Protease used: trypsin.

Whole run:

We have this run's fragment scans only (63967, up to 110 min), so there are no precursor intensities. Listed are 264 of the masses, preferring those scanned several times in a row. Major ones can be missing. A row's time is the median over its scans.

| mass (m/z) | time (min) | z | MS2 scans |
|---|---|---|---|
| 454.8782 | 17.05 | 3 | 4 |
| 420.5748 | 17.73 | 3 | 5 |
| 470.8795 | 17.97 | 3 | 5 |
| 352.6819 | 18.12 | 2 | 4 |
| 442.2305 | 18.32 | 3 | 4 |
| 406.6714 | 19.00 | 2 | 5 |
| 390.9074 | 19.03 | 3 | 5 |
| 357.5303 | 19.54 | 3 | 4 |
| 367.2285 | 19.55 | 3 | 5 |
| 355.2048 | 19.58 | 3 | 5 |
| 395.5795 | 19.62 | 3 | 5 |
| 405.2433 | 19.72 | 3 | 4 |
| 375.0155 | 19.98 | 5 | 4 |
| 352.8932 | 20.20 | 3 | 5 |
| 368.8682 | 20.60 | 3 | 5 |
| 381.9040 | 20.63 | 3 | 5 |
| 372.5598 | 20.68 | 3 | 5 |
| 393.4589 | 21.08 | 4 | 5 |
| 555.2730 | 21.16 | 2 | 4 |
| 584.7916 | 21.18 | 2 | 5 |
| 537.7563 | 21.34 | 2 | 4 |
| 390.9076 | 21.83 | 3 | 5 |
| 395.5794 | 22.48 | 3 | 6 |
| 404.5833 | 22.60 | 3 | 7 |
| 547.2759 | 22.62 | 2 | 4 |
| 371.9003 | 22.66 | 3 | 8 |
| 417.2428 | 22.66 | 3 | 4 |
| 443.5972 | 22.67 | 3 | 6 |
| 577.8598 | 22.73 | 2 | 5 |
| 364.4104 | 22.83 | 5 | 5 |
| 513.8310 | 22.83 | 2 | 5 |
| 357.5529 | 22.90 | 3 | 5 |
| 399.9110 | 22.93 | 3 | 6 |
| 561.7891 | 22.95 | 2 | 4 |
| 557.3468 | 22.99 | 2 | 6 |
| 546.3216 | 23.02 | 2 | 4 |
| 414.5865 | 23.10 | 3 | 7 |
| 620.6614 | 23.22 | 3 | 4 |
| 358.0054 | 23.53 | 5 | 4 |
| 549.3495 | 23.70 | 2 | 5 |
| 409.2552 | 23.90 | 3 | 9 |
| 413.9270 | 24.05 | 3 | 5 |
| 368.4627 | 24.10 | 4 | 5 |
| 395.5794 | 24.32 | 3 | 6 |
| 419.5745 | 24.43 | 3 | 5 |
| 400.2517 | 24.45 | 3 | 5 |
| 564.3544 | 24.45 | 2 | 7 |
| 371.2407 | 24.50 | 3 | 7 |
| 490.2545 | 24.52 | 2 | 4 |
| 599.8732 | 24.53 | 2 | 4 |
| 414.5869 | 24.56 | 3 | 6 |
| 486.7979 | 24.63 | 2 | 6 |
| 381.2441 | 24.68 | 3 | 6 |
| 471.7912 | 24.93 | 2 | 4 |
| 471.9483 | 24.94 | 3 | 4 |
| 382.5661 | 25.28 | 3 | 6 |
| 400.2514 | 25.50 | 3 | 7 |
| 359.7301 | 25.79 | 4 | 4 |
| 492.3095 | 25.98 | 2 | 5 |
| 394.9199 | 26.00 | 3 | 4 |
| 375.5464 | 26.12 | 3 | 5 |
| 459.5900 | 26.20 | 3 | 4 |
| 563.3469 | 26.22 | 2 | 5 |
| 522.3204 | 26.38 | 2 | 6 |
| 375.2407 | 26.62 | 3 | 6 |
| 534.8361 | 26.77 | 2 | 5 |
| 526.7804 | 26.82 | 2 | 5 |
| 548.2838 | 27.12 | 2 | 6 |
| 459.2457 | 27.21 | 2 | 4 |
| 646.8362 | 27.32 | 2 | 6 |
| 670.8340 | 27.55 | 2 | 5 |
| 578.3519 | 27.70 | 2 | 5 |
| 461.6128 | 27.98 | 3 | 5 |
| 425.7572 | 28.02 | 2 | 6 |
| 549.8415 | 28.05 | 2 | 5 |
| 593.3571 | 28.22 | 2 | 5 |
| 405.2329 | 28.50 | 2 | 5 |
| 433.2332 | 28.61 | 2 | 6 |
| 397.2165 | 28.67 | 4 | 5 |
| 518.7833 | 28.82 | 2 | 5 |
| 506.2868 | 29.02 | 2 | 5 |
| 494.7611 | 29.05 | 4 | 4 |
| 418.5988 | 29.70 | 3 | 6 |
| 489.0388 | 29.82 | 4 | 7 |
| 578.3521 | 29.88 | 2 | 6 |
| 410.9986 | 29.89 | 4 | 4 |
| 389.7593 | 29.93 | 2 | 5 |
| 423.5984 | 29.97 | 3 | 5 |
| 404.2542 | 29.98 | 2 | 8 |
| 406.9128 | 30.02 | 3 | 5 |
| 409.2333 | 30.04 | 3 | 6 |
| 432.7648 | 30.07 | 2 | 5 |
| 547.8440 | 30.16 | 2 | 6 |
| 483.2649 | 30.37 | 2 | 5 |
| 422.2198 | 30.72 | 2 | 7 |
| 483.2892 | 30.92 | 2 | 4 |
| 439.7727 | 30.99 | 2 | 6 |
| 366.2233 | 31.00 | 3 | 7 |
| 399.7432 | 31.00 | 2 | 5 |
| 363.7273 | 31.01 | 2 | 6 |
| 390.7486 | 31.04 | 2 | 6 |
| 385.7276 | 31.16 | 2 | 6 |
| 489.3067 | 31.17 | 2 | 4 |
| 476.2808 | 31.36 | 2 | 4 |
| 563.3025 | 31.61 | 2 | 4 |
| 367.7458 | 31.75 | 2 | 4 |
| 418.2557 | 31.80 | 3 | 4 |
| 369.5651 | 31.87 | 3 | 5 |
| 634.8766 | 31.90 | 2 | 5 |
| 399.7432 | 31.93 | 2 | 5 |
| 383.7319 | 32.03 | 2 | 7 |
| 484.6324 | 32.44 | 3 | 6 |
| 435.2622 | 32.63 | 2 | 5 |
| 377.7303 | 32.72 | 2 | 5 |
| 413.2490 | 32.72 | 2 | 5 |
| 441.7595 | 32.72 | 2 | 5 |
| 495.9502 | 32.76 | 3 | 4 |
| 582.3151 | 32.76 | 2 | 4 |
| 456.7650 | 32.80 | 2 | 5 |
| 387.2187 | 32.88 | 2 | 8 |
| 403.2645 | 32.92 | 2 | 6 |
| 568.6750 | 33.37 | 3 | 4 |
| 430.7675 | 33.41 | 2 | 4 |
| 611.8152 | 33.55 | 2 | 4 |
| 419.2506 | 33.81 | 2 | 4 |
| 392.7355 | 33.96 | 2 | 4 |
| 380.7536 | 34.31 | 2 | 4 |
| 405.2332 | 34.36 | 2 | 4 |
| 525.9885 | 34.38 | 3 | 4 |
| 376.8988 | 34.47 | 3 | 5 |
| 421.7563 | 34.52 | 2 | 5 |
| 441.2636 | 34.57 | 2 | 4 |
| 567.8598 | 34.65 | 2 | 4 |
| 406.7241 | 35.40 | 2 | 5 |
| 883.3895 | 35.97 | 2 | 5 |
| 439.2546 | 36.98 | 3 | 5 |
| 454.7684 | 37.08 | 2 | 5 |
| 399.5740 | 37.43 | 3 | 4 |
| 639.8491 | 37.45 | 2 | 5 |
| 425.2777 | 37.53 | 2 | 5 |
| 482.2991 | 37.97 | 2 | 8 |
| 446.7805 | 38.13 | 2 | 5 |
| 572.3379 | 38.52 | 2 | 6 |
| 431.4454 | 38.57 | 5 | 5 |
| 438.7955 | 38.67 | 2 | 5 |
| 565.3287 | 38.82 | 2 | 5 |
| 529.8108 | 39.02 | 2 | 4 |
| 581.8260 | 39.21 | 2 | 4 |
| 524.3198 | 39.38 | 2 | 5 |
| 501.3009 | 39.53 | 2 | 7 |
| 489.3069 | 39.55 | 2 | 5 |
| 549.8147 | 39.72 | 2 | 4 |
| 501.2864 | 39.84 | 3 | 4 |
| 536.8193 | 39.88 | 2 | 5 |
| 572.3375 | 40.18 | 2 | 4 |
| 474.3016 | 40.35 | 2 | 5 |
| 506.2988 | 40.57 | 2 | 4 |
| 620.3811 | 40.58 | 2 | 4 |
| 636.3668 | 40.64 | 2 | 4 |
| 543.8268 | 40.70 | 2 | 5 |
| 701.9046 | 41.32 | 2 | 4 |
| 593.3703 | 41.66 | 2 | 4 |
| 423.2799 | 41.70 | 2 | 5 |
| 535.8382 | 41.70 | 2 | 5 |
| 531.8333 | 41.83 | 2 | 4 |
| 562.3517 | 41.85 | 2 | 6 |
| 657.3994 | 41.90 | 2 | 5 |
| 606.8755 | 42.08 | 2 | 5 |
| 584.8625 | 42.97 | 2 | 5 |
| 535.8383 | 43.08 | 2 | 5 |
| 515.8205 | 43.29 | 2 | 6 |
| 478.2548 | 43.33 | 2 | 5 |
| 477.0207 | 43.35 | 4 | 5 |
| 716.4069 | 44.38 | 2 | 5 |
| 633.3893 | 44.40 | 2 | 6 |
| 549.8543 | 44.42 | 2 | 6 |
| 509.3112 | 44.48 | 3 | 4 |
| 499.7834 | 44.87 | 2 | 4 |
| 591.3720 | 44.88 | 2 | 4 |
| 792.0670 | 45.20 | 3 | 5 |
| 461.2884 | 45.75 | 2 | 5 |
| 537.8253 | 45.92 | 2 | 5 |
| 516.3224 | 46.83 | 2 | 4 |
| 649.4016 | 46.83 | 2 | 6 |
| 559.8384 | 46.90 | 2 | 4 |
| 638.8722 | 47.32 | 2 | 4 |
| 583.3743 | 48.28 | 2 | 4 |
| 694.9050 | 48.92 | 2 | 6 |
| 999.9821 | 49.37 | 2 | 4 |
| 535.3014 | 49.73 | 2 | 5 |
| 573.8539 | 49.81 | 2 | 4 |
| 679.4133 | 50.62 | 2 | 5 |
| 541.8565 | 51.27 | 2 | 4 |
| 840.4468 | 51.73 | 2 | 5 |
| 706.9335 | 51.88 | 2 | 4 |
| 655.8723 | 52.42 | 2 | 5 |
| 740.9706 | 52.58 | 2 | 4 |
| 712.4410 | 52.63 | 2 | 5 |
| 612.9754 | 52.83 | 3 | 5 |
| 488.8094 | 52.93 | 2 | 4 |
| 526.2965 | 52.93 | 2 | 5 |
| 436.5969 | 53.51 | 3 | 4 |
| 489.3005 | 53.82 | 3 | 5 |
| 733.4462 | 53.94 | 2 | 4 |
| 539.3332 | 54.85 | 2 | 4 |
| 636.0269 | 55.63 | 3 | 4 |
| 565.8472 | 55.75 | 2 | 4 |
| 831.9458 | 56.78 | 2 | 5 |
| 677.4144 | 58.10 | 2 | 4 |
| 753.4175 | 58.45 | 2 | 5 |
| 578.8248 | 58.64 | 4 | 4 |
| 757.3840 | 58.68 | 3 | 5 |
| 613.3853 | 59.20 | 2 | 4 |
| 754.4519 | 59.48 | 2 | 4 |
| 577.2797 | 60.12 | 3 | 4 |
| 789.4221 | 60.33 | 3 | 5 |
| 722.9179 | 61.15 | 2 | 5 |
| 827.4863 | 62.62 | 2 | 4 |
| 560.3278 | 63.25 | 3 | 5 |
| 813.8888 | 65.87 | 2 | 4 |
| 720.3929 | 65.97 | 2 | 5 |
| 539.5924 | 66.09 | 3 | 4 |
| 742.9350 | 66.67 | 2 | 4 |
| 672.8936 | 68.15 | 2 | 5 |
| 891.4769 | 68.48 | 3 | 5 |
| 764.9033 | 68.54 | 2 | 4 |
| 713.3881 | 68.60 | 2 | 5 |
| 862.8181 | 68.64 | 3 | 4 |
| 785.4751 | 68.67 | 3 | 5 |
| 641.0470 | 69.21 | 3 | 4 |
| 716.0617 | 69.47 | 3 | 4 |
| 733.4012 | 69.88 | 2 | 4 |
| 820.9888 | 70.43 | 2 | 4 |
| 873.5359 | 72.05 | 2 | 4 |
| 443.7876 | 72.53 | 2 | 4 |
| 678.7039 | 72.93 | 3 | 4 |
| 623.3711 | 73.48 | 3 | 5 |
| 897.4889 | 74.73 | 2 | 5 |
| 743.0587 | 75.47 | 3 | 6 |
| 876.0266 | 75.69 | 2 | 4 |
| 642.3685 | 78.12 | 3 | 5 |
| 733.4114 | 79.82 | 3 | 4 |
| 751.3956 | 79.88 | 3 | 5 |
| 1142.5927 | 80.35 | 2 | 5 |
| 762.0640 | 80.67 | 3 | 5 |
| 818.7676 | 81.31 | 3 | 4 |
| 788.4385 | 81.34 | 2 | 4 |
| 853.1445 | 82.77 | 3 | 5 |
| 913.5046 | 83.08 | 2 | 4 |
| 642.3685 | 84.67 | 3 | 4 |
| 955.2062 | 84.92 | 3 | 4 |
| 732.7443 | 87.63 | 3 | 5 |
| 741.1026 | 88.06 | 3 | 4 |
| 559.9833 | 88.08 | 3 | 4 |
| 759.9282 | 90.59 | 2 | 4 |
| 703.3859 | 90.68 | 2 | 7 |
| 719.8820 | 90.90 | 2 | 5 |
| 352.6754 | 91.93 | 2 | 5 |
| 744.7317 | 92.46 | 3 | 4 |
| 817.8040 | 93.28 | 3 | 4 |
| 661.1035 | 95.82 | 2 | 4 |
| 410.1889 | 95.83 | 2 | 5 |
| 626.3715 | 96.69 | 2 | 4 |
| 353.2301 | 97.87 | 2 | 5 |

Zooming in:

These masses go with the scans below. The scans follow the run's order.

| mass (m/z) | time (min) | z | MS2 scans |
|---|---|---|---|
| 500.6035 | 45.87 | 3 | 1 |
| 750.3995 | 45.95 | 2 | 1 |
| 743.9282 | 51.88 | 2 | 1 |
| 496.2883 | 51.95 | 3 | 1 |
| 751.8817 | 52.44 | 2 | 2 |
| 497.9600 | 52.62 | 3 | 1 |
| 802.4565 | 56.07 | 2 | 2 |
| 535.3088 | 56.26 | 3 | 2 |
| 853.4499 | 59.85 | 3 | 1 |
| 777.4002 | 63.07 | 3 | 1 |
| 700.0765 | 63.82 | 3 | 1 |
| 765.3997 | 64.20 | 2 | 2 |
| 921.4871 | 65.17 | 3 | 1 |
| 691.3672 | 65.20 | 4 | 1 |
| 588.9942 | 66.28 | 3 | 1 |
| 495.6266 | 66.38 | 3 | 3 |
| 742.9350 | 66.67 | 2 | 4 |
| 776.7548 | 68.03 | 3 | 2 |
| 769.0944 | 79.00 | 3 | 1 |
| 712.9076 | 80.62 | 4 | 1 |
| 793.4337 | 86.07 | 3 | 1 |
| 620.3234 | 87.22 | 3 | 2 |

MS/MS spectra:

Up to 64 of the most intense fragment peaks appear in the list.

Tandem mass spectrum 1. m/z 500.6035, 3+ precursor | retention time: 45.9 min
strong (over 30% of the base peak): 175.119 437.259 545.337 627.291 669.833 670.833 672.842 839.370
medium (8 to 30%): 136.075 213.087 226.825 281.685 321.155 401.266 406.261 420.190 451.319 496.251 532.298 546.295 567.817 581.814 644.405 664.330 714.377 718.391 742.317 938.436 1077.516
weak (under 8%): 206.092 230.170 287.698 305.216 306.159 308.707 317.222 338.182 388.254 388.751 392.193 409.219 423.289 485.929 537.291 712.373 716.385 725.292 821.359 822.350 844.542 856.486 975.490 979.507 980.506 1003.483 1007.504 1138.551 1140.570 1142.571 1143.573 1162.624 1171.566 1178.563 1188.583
Peak identities:
y1 +R	175.119
y2 +Y	338.182
y3 +A	409.219
y4 +S	496.251
y5 +M	627.291
y6 +D	742.317
y7 +P	839.370
y7^2	420.190
y8 +V	938.436
b1 +[TMTpro]-T	406.261
b2^2 +R	281.685
b5^2 +VPD	437.259
b7^2 +MS	546.295
b8 +A	1162.624
b8^2	581.814
y2-NH3	321.155
y3-NH3	392.193
y6-NH3	725.292
y7-H2O	821.359
y7-NH3	822.350
y9-NH3	1077.516
b2-NH3	545.337
b3-NH3	644.405
b5-NH3	856.486
b7-H2O^2	537.291
internal PD	213.087
imm(Y)	136.075
intact tag	305.216
Call: [TMTpro]-TRVPDMSAYR
Match confidence: 99%

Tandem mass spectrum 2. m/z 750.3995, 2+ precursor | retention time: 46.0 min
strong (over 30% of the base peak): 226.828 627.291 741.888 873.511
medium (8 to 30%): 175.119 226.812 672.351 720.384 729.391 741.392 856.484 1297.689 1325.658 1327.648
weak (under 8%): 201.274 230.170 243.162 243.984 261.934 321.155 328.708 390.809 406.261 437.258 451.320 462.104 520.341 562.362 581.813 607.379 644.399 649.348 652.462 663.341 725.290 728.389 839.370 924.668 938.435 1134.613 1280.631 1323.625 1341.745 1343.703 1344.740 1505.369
The same neutral mass as scan 1, at another charge and at about the same time. The peaks in common include scan 1's b1, b5^2, b8^2, y1, y5, y7 and y8.
Peak identities:
y1 +R	175.119
y5	627.291
y7 +PD	839.370
y8 +V	938.435
b1 +[TMTpro]-T	406.261
b2 +R	562.362
b5 +VPD	873.511
b5^2	437.258
b8^2 +MSA	581.813
b9^2 +Y	663.341
y2-NH3	321.155
y6-NH3	725.290
b3-NH3	644.399
b5-NH3	856.484
p-H2O^2	741.392
p-NH3^2	741.888
Call: [TMTpro]-TRVPDMSAYR
Match confidence: 98%

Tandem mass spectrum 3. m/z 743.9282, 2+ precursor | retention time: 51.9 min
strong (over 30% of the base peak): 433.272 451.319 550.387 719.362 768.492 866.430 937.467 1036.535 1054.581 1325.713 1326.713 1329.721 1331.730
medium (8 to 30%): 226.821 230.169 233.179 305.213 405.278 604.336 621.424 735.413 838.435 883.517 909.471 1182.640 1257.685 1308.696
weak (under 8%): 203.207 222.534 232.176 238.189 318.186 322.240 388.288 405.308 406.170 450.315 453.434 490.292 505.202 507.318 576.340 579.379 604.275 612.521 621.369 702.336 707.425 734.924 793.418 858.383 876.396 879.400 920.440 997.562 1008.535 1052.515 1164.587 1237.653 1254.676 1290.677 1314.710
Peak identities:
y1 +K[TMTpro]	451.319
y2 +V	550.387
y3 +A	621.424
y4 +F	768.492
y5 +D	883.517
y6 +N	997.562
y7 +G	1054.581
b1 +[TMTpro]-Q	433.272
b2 +G	490.292
b3 +N	604.336
b4 +D	719.362
b5 +F	866.430
b6 +A	937.467
b7 +V	1036.535
b4-NH3	702.336
b6-NH3	920.440
a1	405.278
a3	576.340
a5	838.435
a6	909.471
a7	1008.535
p-H2O^2	734.924
p-NH3^2	735.413
intact tag	305.213
Call: [TMTpro]-QGNDFAVK[TMTpro]
Match confidence: 99%

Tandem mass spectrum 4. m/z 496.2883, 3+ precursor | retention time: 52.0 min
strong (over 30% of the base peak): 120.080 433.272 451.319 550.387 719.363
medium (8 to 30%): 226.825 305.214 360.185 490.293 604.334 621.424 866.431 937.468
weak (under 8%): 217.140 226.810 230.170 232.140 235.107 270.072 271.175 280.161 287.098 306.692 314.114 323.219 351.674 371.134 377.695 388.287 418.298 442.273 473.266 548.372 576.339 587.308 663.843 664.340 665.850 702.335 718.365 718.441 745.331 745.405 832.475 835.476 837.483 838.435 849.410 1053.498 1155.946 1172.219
The same neutral mass as scan 3, in a different charge state and at about the same time. The peaks in common include scan 3's b2, b3, b4, b5, b6, y1, y2 and y3.
Peak identities:
y1 +K[TMTpro]	451.319
y2 +V	550.387
y3 +A	621.424
b1 +[TMTpro]-Q	433.272
b2 +G	490.293
b3 +N	604.334
b4 +D	719.363
b5 +F	866.431
b6 +A	937.468
b2-NH3	473.266
b3-NH3	587.308
b4-NH3	702.335
b5-NH3	849.410
a3	576.339
a5	838.435
internal GND	287.098
imm(F)	120.080
intact tag	305.214
Call: [TMTpro]-QGNDFAVK[TMTpro]
Match confidence: 99%

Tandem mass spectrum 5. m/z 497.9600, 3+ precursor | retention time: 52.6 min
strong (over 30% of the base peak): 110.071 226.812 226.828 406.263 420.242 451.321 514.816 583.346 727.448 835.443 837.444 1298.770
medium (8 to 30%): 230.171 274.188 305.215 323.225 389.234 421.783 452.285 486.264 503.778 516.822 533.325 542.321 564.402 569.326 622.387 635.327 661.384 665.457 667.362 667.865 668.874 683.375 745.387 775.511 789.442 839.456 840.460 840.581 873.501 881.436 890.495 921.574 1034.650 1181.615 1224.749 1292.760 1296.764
Peak identities:
y1 +K[TMTpro]	451.321
y2 +L	564.402
y3 +T	665.457
b1 +[TMTpro]-T	406.263
b2 +Y	569.326
b3 +N	683.375
y2-NH3^2	274.188
intact tag	305.215
Call: [TMTpro]-TYNGSTLK[TMTpro]
Match confidence: 90%

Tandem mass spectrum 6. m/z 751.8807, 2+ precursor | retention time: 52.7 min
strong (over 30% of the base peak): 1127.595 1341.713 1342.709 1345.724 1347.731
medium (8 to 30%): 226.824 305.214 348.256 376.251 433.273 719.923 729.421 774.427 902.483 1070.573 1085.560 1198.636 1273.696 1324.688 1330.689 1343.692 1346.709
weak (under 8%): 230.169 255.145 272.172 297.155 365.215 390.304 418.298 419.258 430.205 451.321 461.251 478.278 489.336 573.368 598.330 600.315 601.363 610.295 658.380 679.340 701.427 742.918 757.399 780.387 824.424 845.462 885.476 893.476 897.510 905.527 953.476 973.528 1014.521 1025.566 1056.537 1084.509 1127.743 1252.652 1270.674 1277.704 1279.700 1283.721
Peak identities:
y5	610.295
y7 +TL	824.424
y8 +Q[Deamidated]	953.476
y9 +M	1084.509
b1 +[TMTpro]-N	419.258
b3 +MQ[Deamidated]	679.340
b4 +T	780.387
b5 +L	893.476
b6 +Y	1056.537
y4-NH3	430.205
intact tag	305.214
Call: [TMTpro]-NMQ[Deamidated]TLYNTGR
Match confidence: 75%
Next best: other (25%)

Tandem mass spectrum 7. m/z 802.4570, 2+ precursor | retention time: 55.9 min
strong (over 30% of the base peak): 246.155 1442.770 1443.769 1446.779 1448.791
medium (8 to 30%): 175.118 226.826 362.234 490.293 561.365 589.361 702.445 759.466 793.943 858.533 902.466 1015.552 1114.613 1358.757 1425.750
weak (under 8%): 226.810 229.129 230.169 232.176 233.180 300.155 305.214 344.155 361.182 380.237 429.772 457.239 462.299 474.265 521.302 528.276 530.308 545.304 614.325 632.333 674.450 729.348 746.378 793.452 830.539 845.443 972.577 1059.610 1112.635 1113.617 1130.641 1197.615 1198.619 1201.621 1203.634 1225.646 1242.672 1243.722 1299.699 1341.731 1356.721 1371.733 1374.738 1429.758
Peak identities:
y1 +R	175.118
y2 +A	246.155
y3 +D	361.182
y4 +I	474.265
y5 +A	545.304
y6 +S	632.333
y7 +N	746.378
y8 +V	845.443
y9 +G	902.466
y10 +I	1015.552
y11 +V	1114.613
y12 +Q	1242.672
b1 +[TMTpro]-G	362.234
b2 +Q	490.293
b3 +V	589.361
b4 +I	702.445
b5 +G	759.466
b6 +V	858.533
b7 +N	972.577
b8 +S	1059.610
b9 +A	1130.641
b10 +I	1243.722
b11 +D	1358.757
y2-NH3	229.129
y3-NH3	344.155
y4-NH3	457.239
y5-NH3	528.276
y6-H2O	614.325
y7-NH3	729.348
y12-NH3	1225.646
b9-H2O	1112.635
b9-NH3	1113.617
b11-NH3	1341.731
a2	462.299
a3	561.365
a4	674.450
a6	830.539
p-H2O^2	793.452
p-NH3^2	793.943
internal AID	300.155
intact tag	305.214
Call: [TMTpro]-GQVIGVNSAIDAR
Match confidence: 99%

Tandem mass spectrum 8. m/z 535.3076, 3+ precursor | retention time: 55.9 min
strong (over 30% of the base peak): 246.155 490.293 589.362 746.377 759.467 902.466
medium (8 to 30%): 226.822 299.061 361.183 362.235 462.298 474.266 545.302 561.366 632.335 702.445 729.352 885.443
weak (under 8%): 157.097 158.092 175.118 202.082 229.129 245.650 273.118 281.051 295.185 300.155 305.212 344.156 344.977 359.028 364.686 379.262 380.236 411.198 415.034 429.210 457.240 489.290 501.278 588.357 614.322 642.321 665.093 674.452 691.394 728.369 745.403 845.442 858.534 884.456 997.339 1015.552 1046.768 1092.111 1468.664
The same neutral mass as scan 7, in a different charge state and at about the same time. Shared peaks include scan 7's y3, y4, y5, y6, y7, y8, y9 and y10.
Peak identities:
y1 +R	175.118
y2 +A	246.155
y3 +D	361.183
y4 +I	474.266
y5 +A	545.302
y6 +S	632.335
y7 +N	746.377
y8 +V	845.442
y9 +G	902.466
y10 +I	1015.552
b1 +[TMTpro]-G	362.235
b2 +Q	490.293
b3 +V	589.362
b4 +I	702.445
b5 +G	759.467
b6 +V	858.534
y1-NH3	158.092
y2-NH3	229.129
y3-NH3	344.156
y4-NH3	457.240
y6-H2O	614.322
y7-H2O	728.369
y7-NH3	729.352
y7-H2O^2	364.686
y9-H2O	884.456
y9-NH3	885.443
a2	462.298
a3	561.366
a4	674.452
internal GV	157.097
internal NS	202.082
internal NSA	273.118
internal AID	300.155
intact tag	305.212
Call: [TMTpro]-GQVIGVNSAIDAR
Match confidence: 99%

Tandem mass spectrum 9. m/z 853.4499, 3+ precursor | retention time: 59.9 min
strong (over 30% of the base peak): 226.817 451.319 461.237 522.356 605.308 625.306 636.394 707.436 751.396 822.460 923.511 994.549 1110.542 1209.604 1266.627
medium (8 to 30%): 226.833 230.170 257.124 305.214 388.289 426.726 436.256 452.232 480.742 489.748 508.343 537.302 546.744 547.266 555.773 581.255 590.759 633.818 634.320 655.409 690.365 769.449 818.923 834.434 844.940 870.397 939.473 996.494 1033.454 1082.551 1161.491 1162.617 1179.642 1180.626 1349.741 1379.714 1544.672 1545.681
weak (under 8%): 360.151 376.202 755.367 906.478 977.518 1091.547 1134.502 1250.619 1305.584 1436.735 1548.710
Peak identities:
y1 +K[TMTpro]	451.319
y2 +A	522.356
y3 +N	636.394
y4 +A	707.436
y5 +D	822.460
y6 +T	923.511
y7 +A	994.549
y9 +GQ	1179.642
y11 +GI	1349.741
b1 +[TMTpro]-M	436.256
b2 +T	537.302
b4 +VD	751.396
b6 +TS	939.473
b7 +G	996.494
b8 +N	1110.542
b9 +V	1209.604
b10 +G	1266.627
b11 +I	1379.714
b12 +G	1436.735
y6-NH3	906.478
y7-NH3	977.518
y15-H2O^2	844.940
b5-H2O	834.434
a8	1082.551
internal GQA	257.124
internal TSGN	360.151
intact tag	305.214
Call: [TMTpro]-MTVDTSGNVGIGQATDANAK[TMTpro]
Match confidence: 99%

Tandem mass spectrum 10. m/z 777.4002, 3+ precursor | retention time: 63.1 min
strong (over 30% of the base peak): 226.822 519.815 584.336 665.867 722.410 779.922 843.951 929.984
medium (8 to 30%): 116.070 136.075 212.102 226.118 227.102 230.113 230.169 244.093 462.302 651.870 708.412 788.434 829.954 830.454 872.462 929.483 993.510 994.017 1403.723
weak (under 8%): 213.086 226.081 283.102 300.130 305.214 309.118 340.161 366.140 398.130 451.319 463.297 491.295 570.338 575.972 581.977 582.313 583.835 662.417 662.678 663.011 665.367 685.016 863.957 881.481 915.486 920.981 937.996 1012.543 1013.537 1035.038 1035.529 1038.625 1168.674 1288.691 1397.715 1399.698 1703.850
Peak identities:
y1 +P	116.070
b1 +[TMTpro]-W	491.295
b2^2 +K[TMTpro]	462.302
b3 +D	1038.625
b3^2	519.815
b4^2 +E	584.336
b5^2 +Y	665.867
b6^2 +L	722.410
b7^2 +D	779.922
b8^2 +Q	843.951
b9^2 +G	872.462
b10^2 +N	929.483
b11^2 +Q	993.510
y2-H2O	226.118
y2-NH3	227.102
b9-NH3^2	863.957
b12-H2O^2	1035.038
b12-NH3^2	1035.529
a1	463.297
internal QT-H2O	212.102
internal QT	230.113
internal DQ	244.093
internal QGN	300.130
imm(Y)	136.075
intact tag	305.214
b10^2 isotope	929.984
b11^2 isotope	994.017
Call: [TMTpro]-WK[TMTpro]DEYLDQGNQTQP
Match confidence: 99%

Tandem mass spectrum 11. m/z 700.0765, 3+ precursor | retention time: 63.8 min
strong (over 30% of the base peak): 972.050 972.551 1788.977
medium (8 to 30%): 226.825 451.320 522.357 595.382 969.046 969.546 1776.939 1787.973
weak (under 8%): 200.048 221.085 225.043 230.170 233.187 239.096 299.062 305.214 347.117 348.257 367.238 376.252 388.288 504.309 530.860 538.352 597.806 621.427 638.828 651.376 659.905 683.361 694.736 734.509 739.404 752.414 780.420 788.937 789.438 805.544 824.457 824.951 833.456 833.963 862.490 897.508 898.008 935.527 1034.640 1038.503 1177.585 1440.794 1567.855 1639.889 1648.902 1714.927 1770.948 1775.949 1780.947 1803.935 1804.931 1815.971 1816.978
Peak identities:
y1 +K[TMTpro]	451.320
y2 +A	522.357
y3 +V	621.427
y4 +L	734.509
y5 +A	805.544
y7^2 +RV	530.860
y8^2 +E	595.382
y9^2 +E	659.905
b1 +[TMTpro]-A	376.252
b2 +Q	504.309
b3 +F	651.376
b4 +E	780.420
b6 +EE	1038.503
b7^2 +R	597.806
b10^2 +VAL	739.404
b11^2 +V	788.937
b12^2 +A	824.457
y11-NH3^2	789.438
b7-NH3	1177.585
b8-NH3^2	638.828
a1	348.257
intact tag	305.214
b12^2 isotope	824.951
Call: [TMTpro]-AQFEEERVALVAK[TMTpro]
Match confidence: 99%

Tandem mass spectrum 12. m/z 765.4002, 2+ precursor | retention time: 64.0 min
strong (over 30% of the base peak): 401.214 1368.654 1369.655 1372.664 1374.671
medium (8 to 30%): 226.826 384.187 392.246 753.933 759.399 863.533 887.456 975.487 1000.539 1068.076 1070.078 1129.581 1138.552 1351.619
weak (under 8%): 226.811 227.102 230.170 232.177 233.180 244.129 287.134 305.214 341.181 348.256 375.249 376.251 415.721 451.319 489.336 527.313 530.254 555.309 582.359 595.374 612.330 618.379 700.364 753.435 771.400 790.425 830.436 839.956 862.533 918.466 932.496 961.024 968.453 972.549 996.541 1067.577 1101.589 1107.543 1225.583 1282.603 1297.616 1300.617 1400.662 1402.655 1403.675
Peak identities:
y3 +PER	401.214
y4 +E	530.254
y6 +GL	700.364
y7 +A	771.400
y8 +F	918.466
y9 +G	975.487
y10 +Y	1138.552
b1 +[TMTpro]-S	392.246
b2 +Y	555.309
b3 +G	612.330
b4 +F	759.399
b5 +A	830.436
b6 +G	887.456
b7 +L	1000.539
b8 +E	1129.581
y2-NH3	287.134
y3-NH3	384.187
a2	527.313
a7	972.549
a8	1101.589
intact tag	305.214
Call: [TMTpro]-SYGFAGLEPER
Match confidence: 99%
Another precursor seems to contribute: [TMTpro]-ALEGDTSEIGRPAIMK[TMTpro], charge 3, m/z 766.10; its peaks: y1 451.319, b2 489.336, y2 582.359, b3 618.379, b5 790.425, y5 863.533, b8 1107.543

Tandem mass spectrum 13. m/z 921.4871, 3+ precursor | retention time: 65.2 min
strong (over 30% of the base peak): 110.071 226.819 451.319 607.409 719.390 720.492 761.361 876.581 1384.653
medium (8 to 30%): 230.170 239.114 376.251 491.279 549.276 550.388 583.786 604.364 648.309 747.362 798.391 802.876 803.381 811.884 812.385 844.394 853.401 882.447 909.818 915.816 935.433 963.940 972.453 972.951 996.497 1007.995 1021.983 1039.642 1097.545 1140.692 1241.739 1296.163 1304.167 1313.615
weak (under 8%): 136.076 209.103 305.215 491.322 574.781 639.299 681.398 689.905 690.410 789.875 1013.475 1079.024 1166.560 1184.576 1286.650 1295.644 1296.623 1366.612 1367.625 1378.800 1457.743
Peak identities:
y1 +K[TMTpro]	451.319
y2 +V	550.388
y3 +G	607.409
y4 +I	720.492
y6 +GV	876.581
y7 +Y	1039.642
y8 +T	1140.692
y9 +T	1241.739
y10 +H	1378.800
y10^2	689.905
b1 +[TMTpro]-A	376.251
b2 +D	491.279
b3 +I	604.364
b4 +D	719.390
b5 +Y	882.447
b6 +N	996.497
b7 +T	1097.545
b8 +S	1184.576
b9 +E	1313.615
b10 +A	1384.653
b11^2 +H	761.361
b12^2 +T	811.884
b15^2 +TYG	972.453
b16^2 +V	1021.983
y10-NH3^2	681.398
b8-H2O	1166.560
b10-NH3	1367.625
b12-H2O^2	802.876
b13-H2O^2	853.401
b14-NH3^2	935.433
b15-NH3^2	963.940
b16-NH3^2	1013.475
p-NH3^3	915.816
internal AH	209.103
internal HT	239.114
imm(H)	110.071
imm(Y)	136.076
intact tag	305.215
y10^2 isotope	690.410
b12-H2O^2 isotope	803.381
b12^2 isotope	812.385
b15^2 isotope	972.951
Call: [TMTpro]-ADIDYNTSEAHTTYGVIGVK[TMTpro]
Match confidence: 99%

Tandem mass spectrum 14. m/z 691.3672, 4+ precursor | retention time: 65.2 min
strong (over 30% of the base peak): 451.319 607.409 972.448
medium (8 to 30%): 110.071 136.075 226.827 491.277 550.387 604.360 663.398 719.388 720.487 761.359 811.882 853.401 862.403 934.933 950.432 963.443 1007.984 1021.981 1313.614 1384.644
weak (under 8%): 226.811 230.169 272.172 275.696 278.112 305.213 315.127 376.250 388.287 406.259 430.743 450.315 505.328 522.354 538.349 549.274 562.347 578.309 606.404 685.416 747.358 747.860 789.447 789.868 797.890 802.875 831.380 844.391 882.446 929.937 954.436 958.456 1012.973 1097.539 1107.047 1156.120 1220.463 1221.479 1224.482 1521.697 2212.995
The same neutral mass as scan 13, at another charge and at about the same time. The peaks in common include scan 13's b11^2, b12^2, b15^2, b16^2, y1, y2, y3 and y4.
Peak identities:
y1 +K[TMTpro]	451.319
y2 +V	550.387
y2^2	275.696
y3 +G	607.409
y4 +I	720.487
b1 +[TMTpro]-A	376.250
b2 +D	491.277
b3 +I	604.360
b4 +D	719.388
b5 +Y	882.446
b7 +NT	1097.539
b9 +SE	1313.614
b10 +A	1384.644
b11 +H	1521.697
b11^2	761.359
b12^2 +T	811.882
b13^2 +T	862.403
b15^2 +YG	972.448
b16^2 +V	1021.981
b12-H2O^2	802.875
b13-H2O^2	853.401
b14-H2O^2	934.933
b15-H2O^2	963.443
b16-H2O^2	1012.973
internal YN	278.112
imm(H)	110.071
imm(Y)	136.075
intact tag	305.213
Call: [TMTpro]-ADIDYNTSEAHTTYGVIGVK[TMTpro]
Match confidence: 99%

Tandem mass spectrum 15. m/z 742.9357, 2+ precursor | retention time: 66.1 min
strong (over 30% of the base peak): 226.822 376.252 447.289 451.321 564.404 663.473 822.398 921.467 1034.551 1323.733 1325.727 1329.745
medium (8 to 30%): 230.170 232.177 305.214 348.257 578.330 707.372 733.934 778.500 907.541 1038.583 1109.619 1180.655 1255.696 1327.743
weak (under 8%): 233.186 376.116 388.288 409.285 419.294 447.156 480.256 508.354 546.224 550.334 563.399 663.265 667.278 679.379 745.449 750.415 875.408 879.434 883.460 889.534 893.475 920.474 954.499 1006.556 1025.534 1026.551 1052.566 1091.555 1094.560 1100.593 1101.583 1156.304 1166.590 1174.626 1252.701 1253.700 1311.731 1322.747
Peak identities:
y1 +K[TMTpro]	451.321
y2 +L	564.404
y3 +V	663.473
y4 +D	778.500
y5 +E	907.541
y6 +M	1038.583
y7 +A	1109.619
b1 +[TMTpro]-A	376.252
b2 +A	447.289
b3 +M	578.330
b4 +E	707.372
b5 +D	822.398
b6 +V	921.467
b7 +L	1034.551
y5-H2O	889.534
a1	348.257
a2	419.294
a3	550.334
a4	679.379
a6	893.475
a7	1006.556
p-H2O^2	733.934
internal MED	376.116
internal AMED	447.156
intact tag	305.214
Call: [TMTpro]-AAMEDVLK[TMTpro]
Match confidence: 99%

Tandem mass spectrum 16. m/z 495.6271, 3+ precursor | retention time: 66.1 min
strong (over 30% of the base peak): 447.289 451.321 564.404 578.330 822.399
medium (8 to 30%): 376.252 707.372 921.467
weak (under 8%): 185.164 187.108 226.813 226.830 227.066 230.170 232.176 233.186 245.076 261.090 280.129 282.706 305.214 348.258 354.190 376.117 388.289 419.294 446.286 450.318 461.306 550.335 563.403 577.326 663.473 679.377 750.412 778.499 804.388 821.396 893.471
The same neutral mass as scan 15, at another charge and at about the same time. Recurring here: scan 15's b3, b4, b5, b6, y1, y2, y3 and y4.
Peak identities:
y1 +K[TMTpro]	451.321
y2 +L	564.404
y2^2	282.706
y3 +V	663.473
y4 +D	778.499
b1 +[TMTpro]-A	376.252
b2 +A	447.289
b3 +M	578.330
b4 +E	707.372
b5 +D	822.399
b6 +V	921.467
b5-H2O	804.388
a1	348.258
a2	419.294
a3	550.335
a4	679.377
a6	893.471
internal ED-H2O	227.066
internal ED	245.076
internal ME	261.090
internal MED	376.117
intact tag	305.214
Call: [TMTpro]-AAMEDVLK[TMTpro]
Match confidence: 99%

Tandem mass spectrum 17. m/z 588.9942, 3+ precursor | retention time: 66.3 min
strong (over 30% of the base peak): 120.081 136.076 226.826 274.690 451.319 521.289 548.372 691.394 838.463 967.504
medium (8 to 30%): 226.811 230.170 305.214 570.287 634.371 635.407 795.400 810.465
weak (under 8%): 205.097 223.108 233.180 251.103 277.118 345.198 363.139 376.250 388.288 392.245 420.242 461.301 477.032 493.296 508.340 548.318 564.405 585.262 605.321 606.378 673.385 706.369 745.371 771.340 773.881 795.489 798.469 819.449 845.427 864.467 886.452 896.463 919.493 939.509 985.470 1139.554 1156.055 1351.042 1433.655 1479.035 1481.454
Peak identities:
y1 +K[TMTpro]	451.319
y2 +P	548.372
y2^2	274.690
y3 +S	635.407
y4 +Y	798.469
b1 +[TMTpro]-S	392.245
b2 +E	521.289
b3 +L	634.371
b4 +G	691.394
b5 +F	838.463
b6 +E	967.504
b4-H2O	673.385
a2	493.296
a3	606.378
a5	810.465
a6	939.509
internal GF	205.097
internal YS-CO	223.108
internal YS	251.103
internal FE	277.118
imm(F)	120.081
imm(Y)	136.076
intact tag	305.214
Call: [TMTpro]-SELGFEYSPK[TMTpro]
Match confidence: 99%

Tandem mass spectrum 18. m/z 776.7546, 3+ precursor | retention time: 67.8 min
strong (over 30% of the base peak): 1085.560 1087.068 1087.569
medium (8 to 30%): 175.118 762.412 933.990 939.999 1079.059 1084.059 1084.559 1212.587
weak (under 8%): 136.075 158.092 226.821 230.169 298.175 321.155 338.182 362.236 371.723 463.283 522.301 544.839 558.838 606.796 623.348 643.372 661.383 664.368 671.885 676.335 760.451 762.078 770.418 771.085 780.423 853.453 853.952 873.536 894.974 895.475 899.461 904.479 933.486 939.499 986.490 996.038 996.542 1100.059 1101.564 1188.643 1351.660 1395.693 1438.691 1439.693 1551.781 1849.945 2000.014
Peak identities:
y1 +R	175.118
y2 +Y	338.182
y4 +AI	522.301
y5 +T	623.348
y6 +F	770.418
y7 +E	899.461
y8 +S	986.490
y10 +PE	1212.587
y10^2	606.796
y16^2	933.486
b1 +[TMTpro]-G	362.236
b2 +T	463.283
b4 +PT	661.383
b5 +V	760.451
b6 +I	873.536
b8^2 +SR	558.838
b10^2 +PE	671.885
b13^2 +SEF	853.453
b15^2 +TA	939.499
b16^2 +I	996.038
y1-NH3	158.092
y2-NH3	321.155
y11-NH3	1351.660
y11-NH3^2	676.335
y12-NH3	1438.691
y13-NH3	1551.781
b4-H2O	643.372
b14-H2O^2	894.974
p-NH3^3	771.085
internal PTV	298.175
imm(Y)	136.075
b13^2 isotope	853.952
b14-H2O^2 isotope	895.475
b15^2 isotope	939.999
b16^2 isotope	996.542
y12-NH3 isotope	1439.693
Call: [TMTpro]-GTPTVISRPESEFTAIYR
Match confidence: 99%

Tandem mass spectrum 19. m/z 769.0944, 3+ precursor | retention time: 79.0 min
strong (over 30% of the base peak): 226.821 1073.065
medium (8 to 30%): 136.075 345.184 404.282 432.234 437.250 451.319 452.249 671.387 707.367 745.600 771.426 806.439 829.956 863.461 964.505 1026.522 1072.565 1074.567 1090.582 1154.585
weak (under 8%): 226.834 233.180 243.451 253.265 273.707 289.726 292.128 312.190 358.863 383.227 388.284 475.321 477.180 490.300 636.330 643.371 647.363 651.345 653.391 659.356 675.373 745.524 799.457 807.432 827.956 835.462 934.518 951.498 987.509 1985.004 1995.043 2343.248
Peak identities:
y3 +YVR	437.250
y5 +VN[Deamidated]	651.345
y7 +AI	835.462
y8 +E	964.505
y11^2 +K[TMTpro]FD	829.956
y14^2 +AGD	951.498
b1 +[TMTpro]-V	404.282
b2 +A	475.321
b4 +GD	647.363
b7^2 +K[TMTpro]FD	671.387
b9^2 +EA	771.426
b10^2 +I	827.956
imm(Y)	136.075
Call: [TMTpro]-VAGDK[TMTpro]FDEAIVN[Deamidated]YVR
Match confidence: 98%

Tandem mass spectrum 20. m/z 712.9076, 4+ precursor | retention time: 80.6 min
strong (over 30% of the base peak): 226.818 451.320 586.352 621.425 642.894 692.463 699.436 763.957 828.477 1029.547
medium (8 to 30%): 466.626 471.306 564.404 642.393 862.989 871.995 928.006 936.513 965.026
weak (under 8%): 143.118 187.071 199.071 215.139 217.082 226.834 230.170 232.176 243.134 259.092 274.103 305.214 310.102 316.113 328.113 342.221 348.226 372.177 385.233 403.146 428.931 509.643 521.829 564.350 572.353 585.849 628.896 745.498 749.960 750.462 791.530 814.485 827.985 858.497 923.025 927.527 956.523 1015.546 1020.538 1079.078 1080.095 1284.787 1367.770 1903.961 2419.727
Peak identities:
y1 +K[TMTpro]	451.320
y2 +I	564.404
y3 +G	621.425
y4 +A	692.463
y5 +V	791.530
b3^2 +[TMTpro]-GFK[TMTpro]	471.306
b4^2 +T	521.829
b5^2 +E	586.352
b6 +I	1284.787
b6^2	642.894
b7^2 +I	699.436
b8^2 +E	763.957
b9^2 +E	828.477
b10^2 +S	871.995
b11^2 +E	936.513
b12^2 +G	965.026
b13^2 +E	1029.547
b14^2 +V	1079.078
b10-H2O^2	862.989
b11-NH3^2	928.006
b13-H2O^2	1020.538
internal EG	187.071
internal ES-H2O	199.071
internal EI-CO	215.139
internal ES	217.082
internal EI	243.134
internal EE	259.092
internal SEG	274.103
internal EGE	316.113
internal IEE	372.177
internal ESEG	403.146
intact tag	305.214
Call: [TMTpro]-GFK[TMTpro]TEIIEESEGEVAGIK[TMTpro]
Match confidence: 99%

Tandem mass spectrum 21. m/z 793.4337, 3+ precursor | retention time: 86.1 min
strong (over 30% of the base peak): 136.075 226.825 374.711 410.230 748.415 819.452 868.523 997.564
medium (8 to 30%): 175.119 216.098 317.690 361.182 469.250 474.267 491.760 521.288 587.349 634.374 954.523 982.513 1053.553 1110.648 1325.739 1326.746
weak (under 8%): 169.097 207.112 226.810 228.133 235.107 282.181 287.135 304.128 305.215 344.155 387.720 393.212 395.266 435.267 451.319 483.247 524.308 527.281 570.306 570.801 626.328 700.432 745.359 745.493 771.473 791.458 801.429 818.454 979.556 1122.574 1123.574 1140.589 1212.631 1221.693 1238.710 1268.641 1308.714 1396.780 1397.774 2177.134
Peak identities:
y1 +R	175.119
y3 +AD	361.182
y4 +I	474.267
y5 +L	587.349
y6 +L	700.432
y7 +A	771.473
y8 +P	868.523
y9 +E	997.564
y10 +I	1110.648
y11 +Q	1238.710
y12 +S	1325.739
y13 +A	1396.780
b2 +[TMTpro]-SE	521.288
b3 +L	634.374
b4 +N	748.415
b5 +A	819.452
b6 +Y	982.513
b7 +A	1053.553
b8 +S	1140.589
b9 +Q	1268.641
y3-NH3	344.155
y9-H2O	979.556
y12-NH3	1308.714
b8-H2O	1122.574
a5	791.458
a6	954.523
internal PA	169.097
internal AY-CO	207.112
internal SQ	216.098
internal LN	228.133
internal AY	235.107
internal PAL	282.181
internal ASQ	287.135
internal PALL	395.266
imm(Y)	136.075
intact tag	305.215
y12 isotope	1326.746
y13 isotope	1397.774
Call: [TMTpro]-SELNAYASQIEPALLIADR
Match confidence: 99%

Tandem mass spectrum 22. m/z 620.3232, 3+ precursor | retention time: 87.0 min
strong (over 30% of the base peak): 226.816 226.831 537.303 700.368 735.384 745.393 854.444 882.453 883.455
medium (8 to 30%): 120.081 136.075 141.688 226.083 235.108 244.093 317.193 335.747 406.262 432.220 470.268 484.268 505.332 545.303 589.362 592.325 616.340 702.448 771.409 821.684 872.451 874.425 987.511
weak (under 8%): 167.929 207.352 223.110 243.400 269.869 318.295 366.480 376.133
Peak identities:
y3 +AAR	317.193
y4 +D	432.220
y5 +I	545.303
y6 +A	616.340
y7 +E	745.393
y8 +E	874.425
y9 +L	987.511
b1 +[TMTpro]-T	406.262
b2 +M	537.303
b3 +Y	700.368
b4 +A	771.409
b5 +T	872.451
b5-H2O	854.444
imm(Y)	136.075
Call: [TMTpro]-TMYATLEEAIDAAR
Match confidence: 99%

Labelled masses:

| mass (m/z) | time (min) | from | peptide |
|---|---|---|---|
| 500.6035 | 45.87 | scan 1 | [TMTpro]-TRVPDMSAYR |
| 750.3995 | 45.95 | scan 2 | [TMTpro]-TRVPDMSAYR |
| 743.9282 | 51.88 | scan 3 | [TMTpro]-QGNDFAVK[TMTpro] |
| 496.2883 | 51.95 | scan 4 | [TMTpro]-QGNDFAVK[TMTpro] |
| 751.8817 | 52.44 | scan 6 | [TMTpro]-NMQ[Deamidated]TLYNTGR (uncertain) |
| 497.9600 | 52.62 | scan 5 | [TMTpro]-TYNGSTLK[TMTpro] |
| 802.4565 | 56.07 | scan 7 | [TMTpro]-GQVIGVNSAIDAR |
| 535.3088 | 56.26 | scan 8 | [TMTpro]-GQVIGVNSAIDAR |
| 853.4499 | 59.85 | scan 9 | [TMTpro]-MTVDTSGNVGIGQATDANAK[TMTpro] |
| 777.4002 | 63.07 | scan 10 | [TMTpro]-WK[TMTpro]DEYLDQGNQTQP |
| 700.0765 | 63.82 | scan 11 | [TMTpro]-AQFEEERVALVAK[TMTpro] |
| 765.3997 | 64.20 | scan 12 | [TMTpro]-SYGFAGLEPER |
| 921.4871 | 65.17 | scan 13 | [TMTpro]-ADIDYNTSEAHTTYGVIGVK[TMTpro] |
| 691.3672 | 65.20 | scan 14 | [TMTpro]-ADIDYNTSEAHTTYGVIGVK[TMTpro] |
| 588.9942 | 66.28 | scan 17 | [TMTpro]-SELGFEYSPK[TMTpro] |
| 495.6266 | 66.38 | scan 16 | [TMTpro]-AAMEDVLK[TMTpro] |
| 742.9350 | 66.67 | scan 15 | [TMTpro]-AAMEDVLK[TMTpro] |
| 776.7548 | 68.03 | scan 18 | [TMTpro]-GTPTVISRPESEFTAIYR |
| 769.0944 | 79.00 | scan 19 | [TMTpro]-VAGDK[TMTpro]FDEAIVN[Deamidated]YVR |
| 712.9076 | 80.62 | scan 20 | [TMTpro]-GFK[TMTpro]TEIIEESEGEVAGIK[TMTpro] |
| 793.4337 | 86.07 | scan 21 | [TMTpro]-SELNAYASQIEPALLIADR |
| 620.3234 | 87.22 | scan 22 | [TMTpro]-TMYATLEEAIDAAR |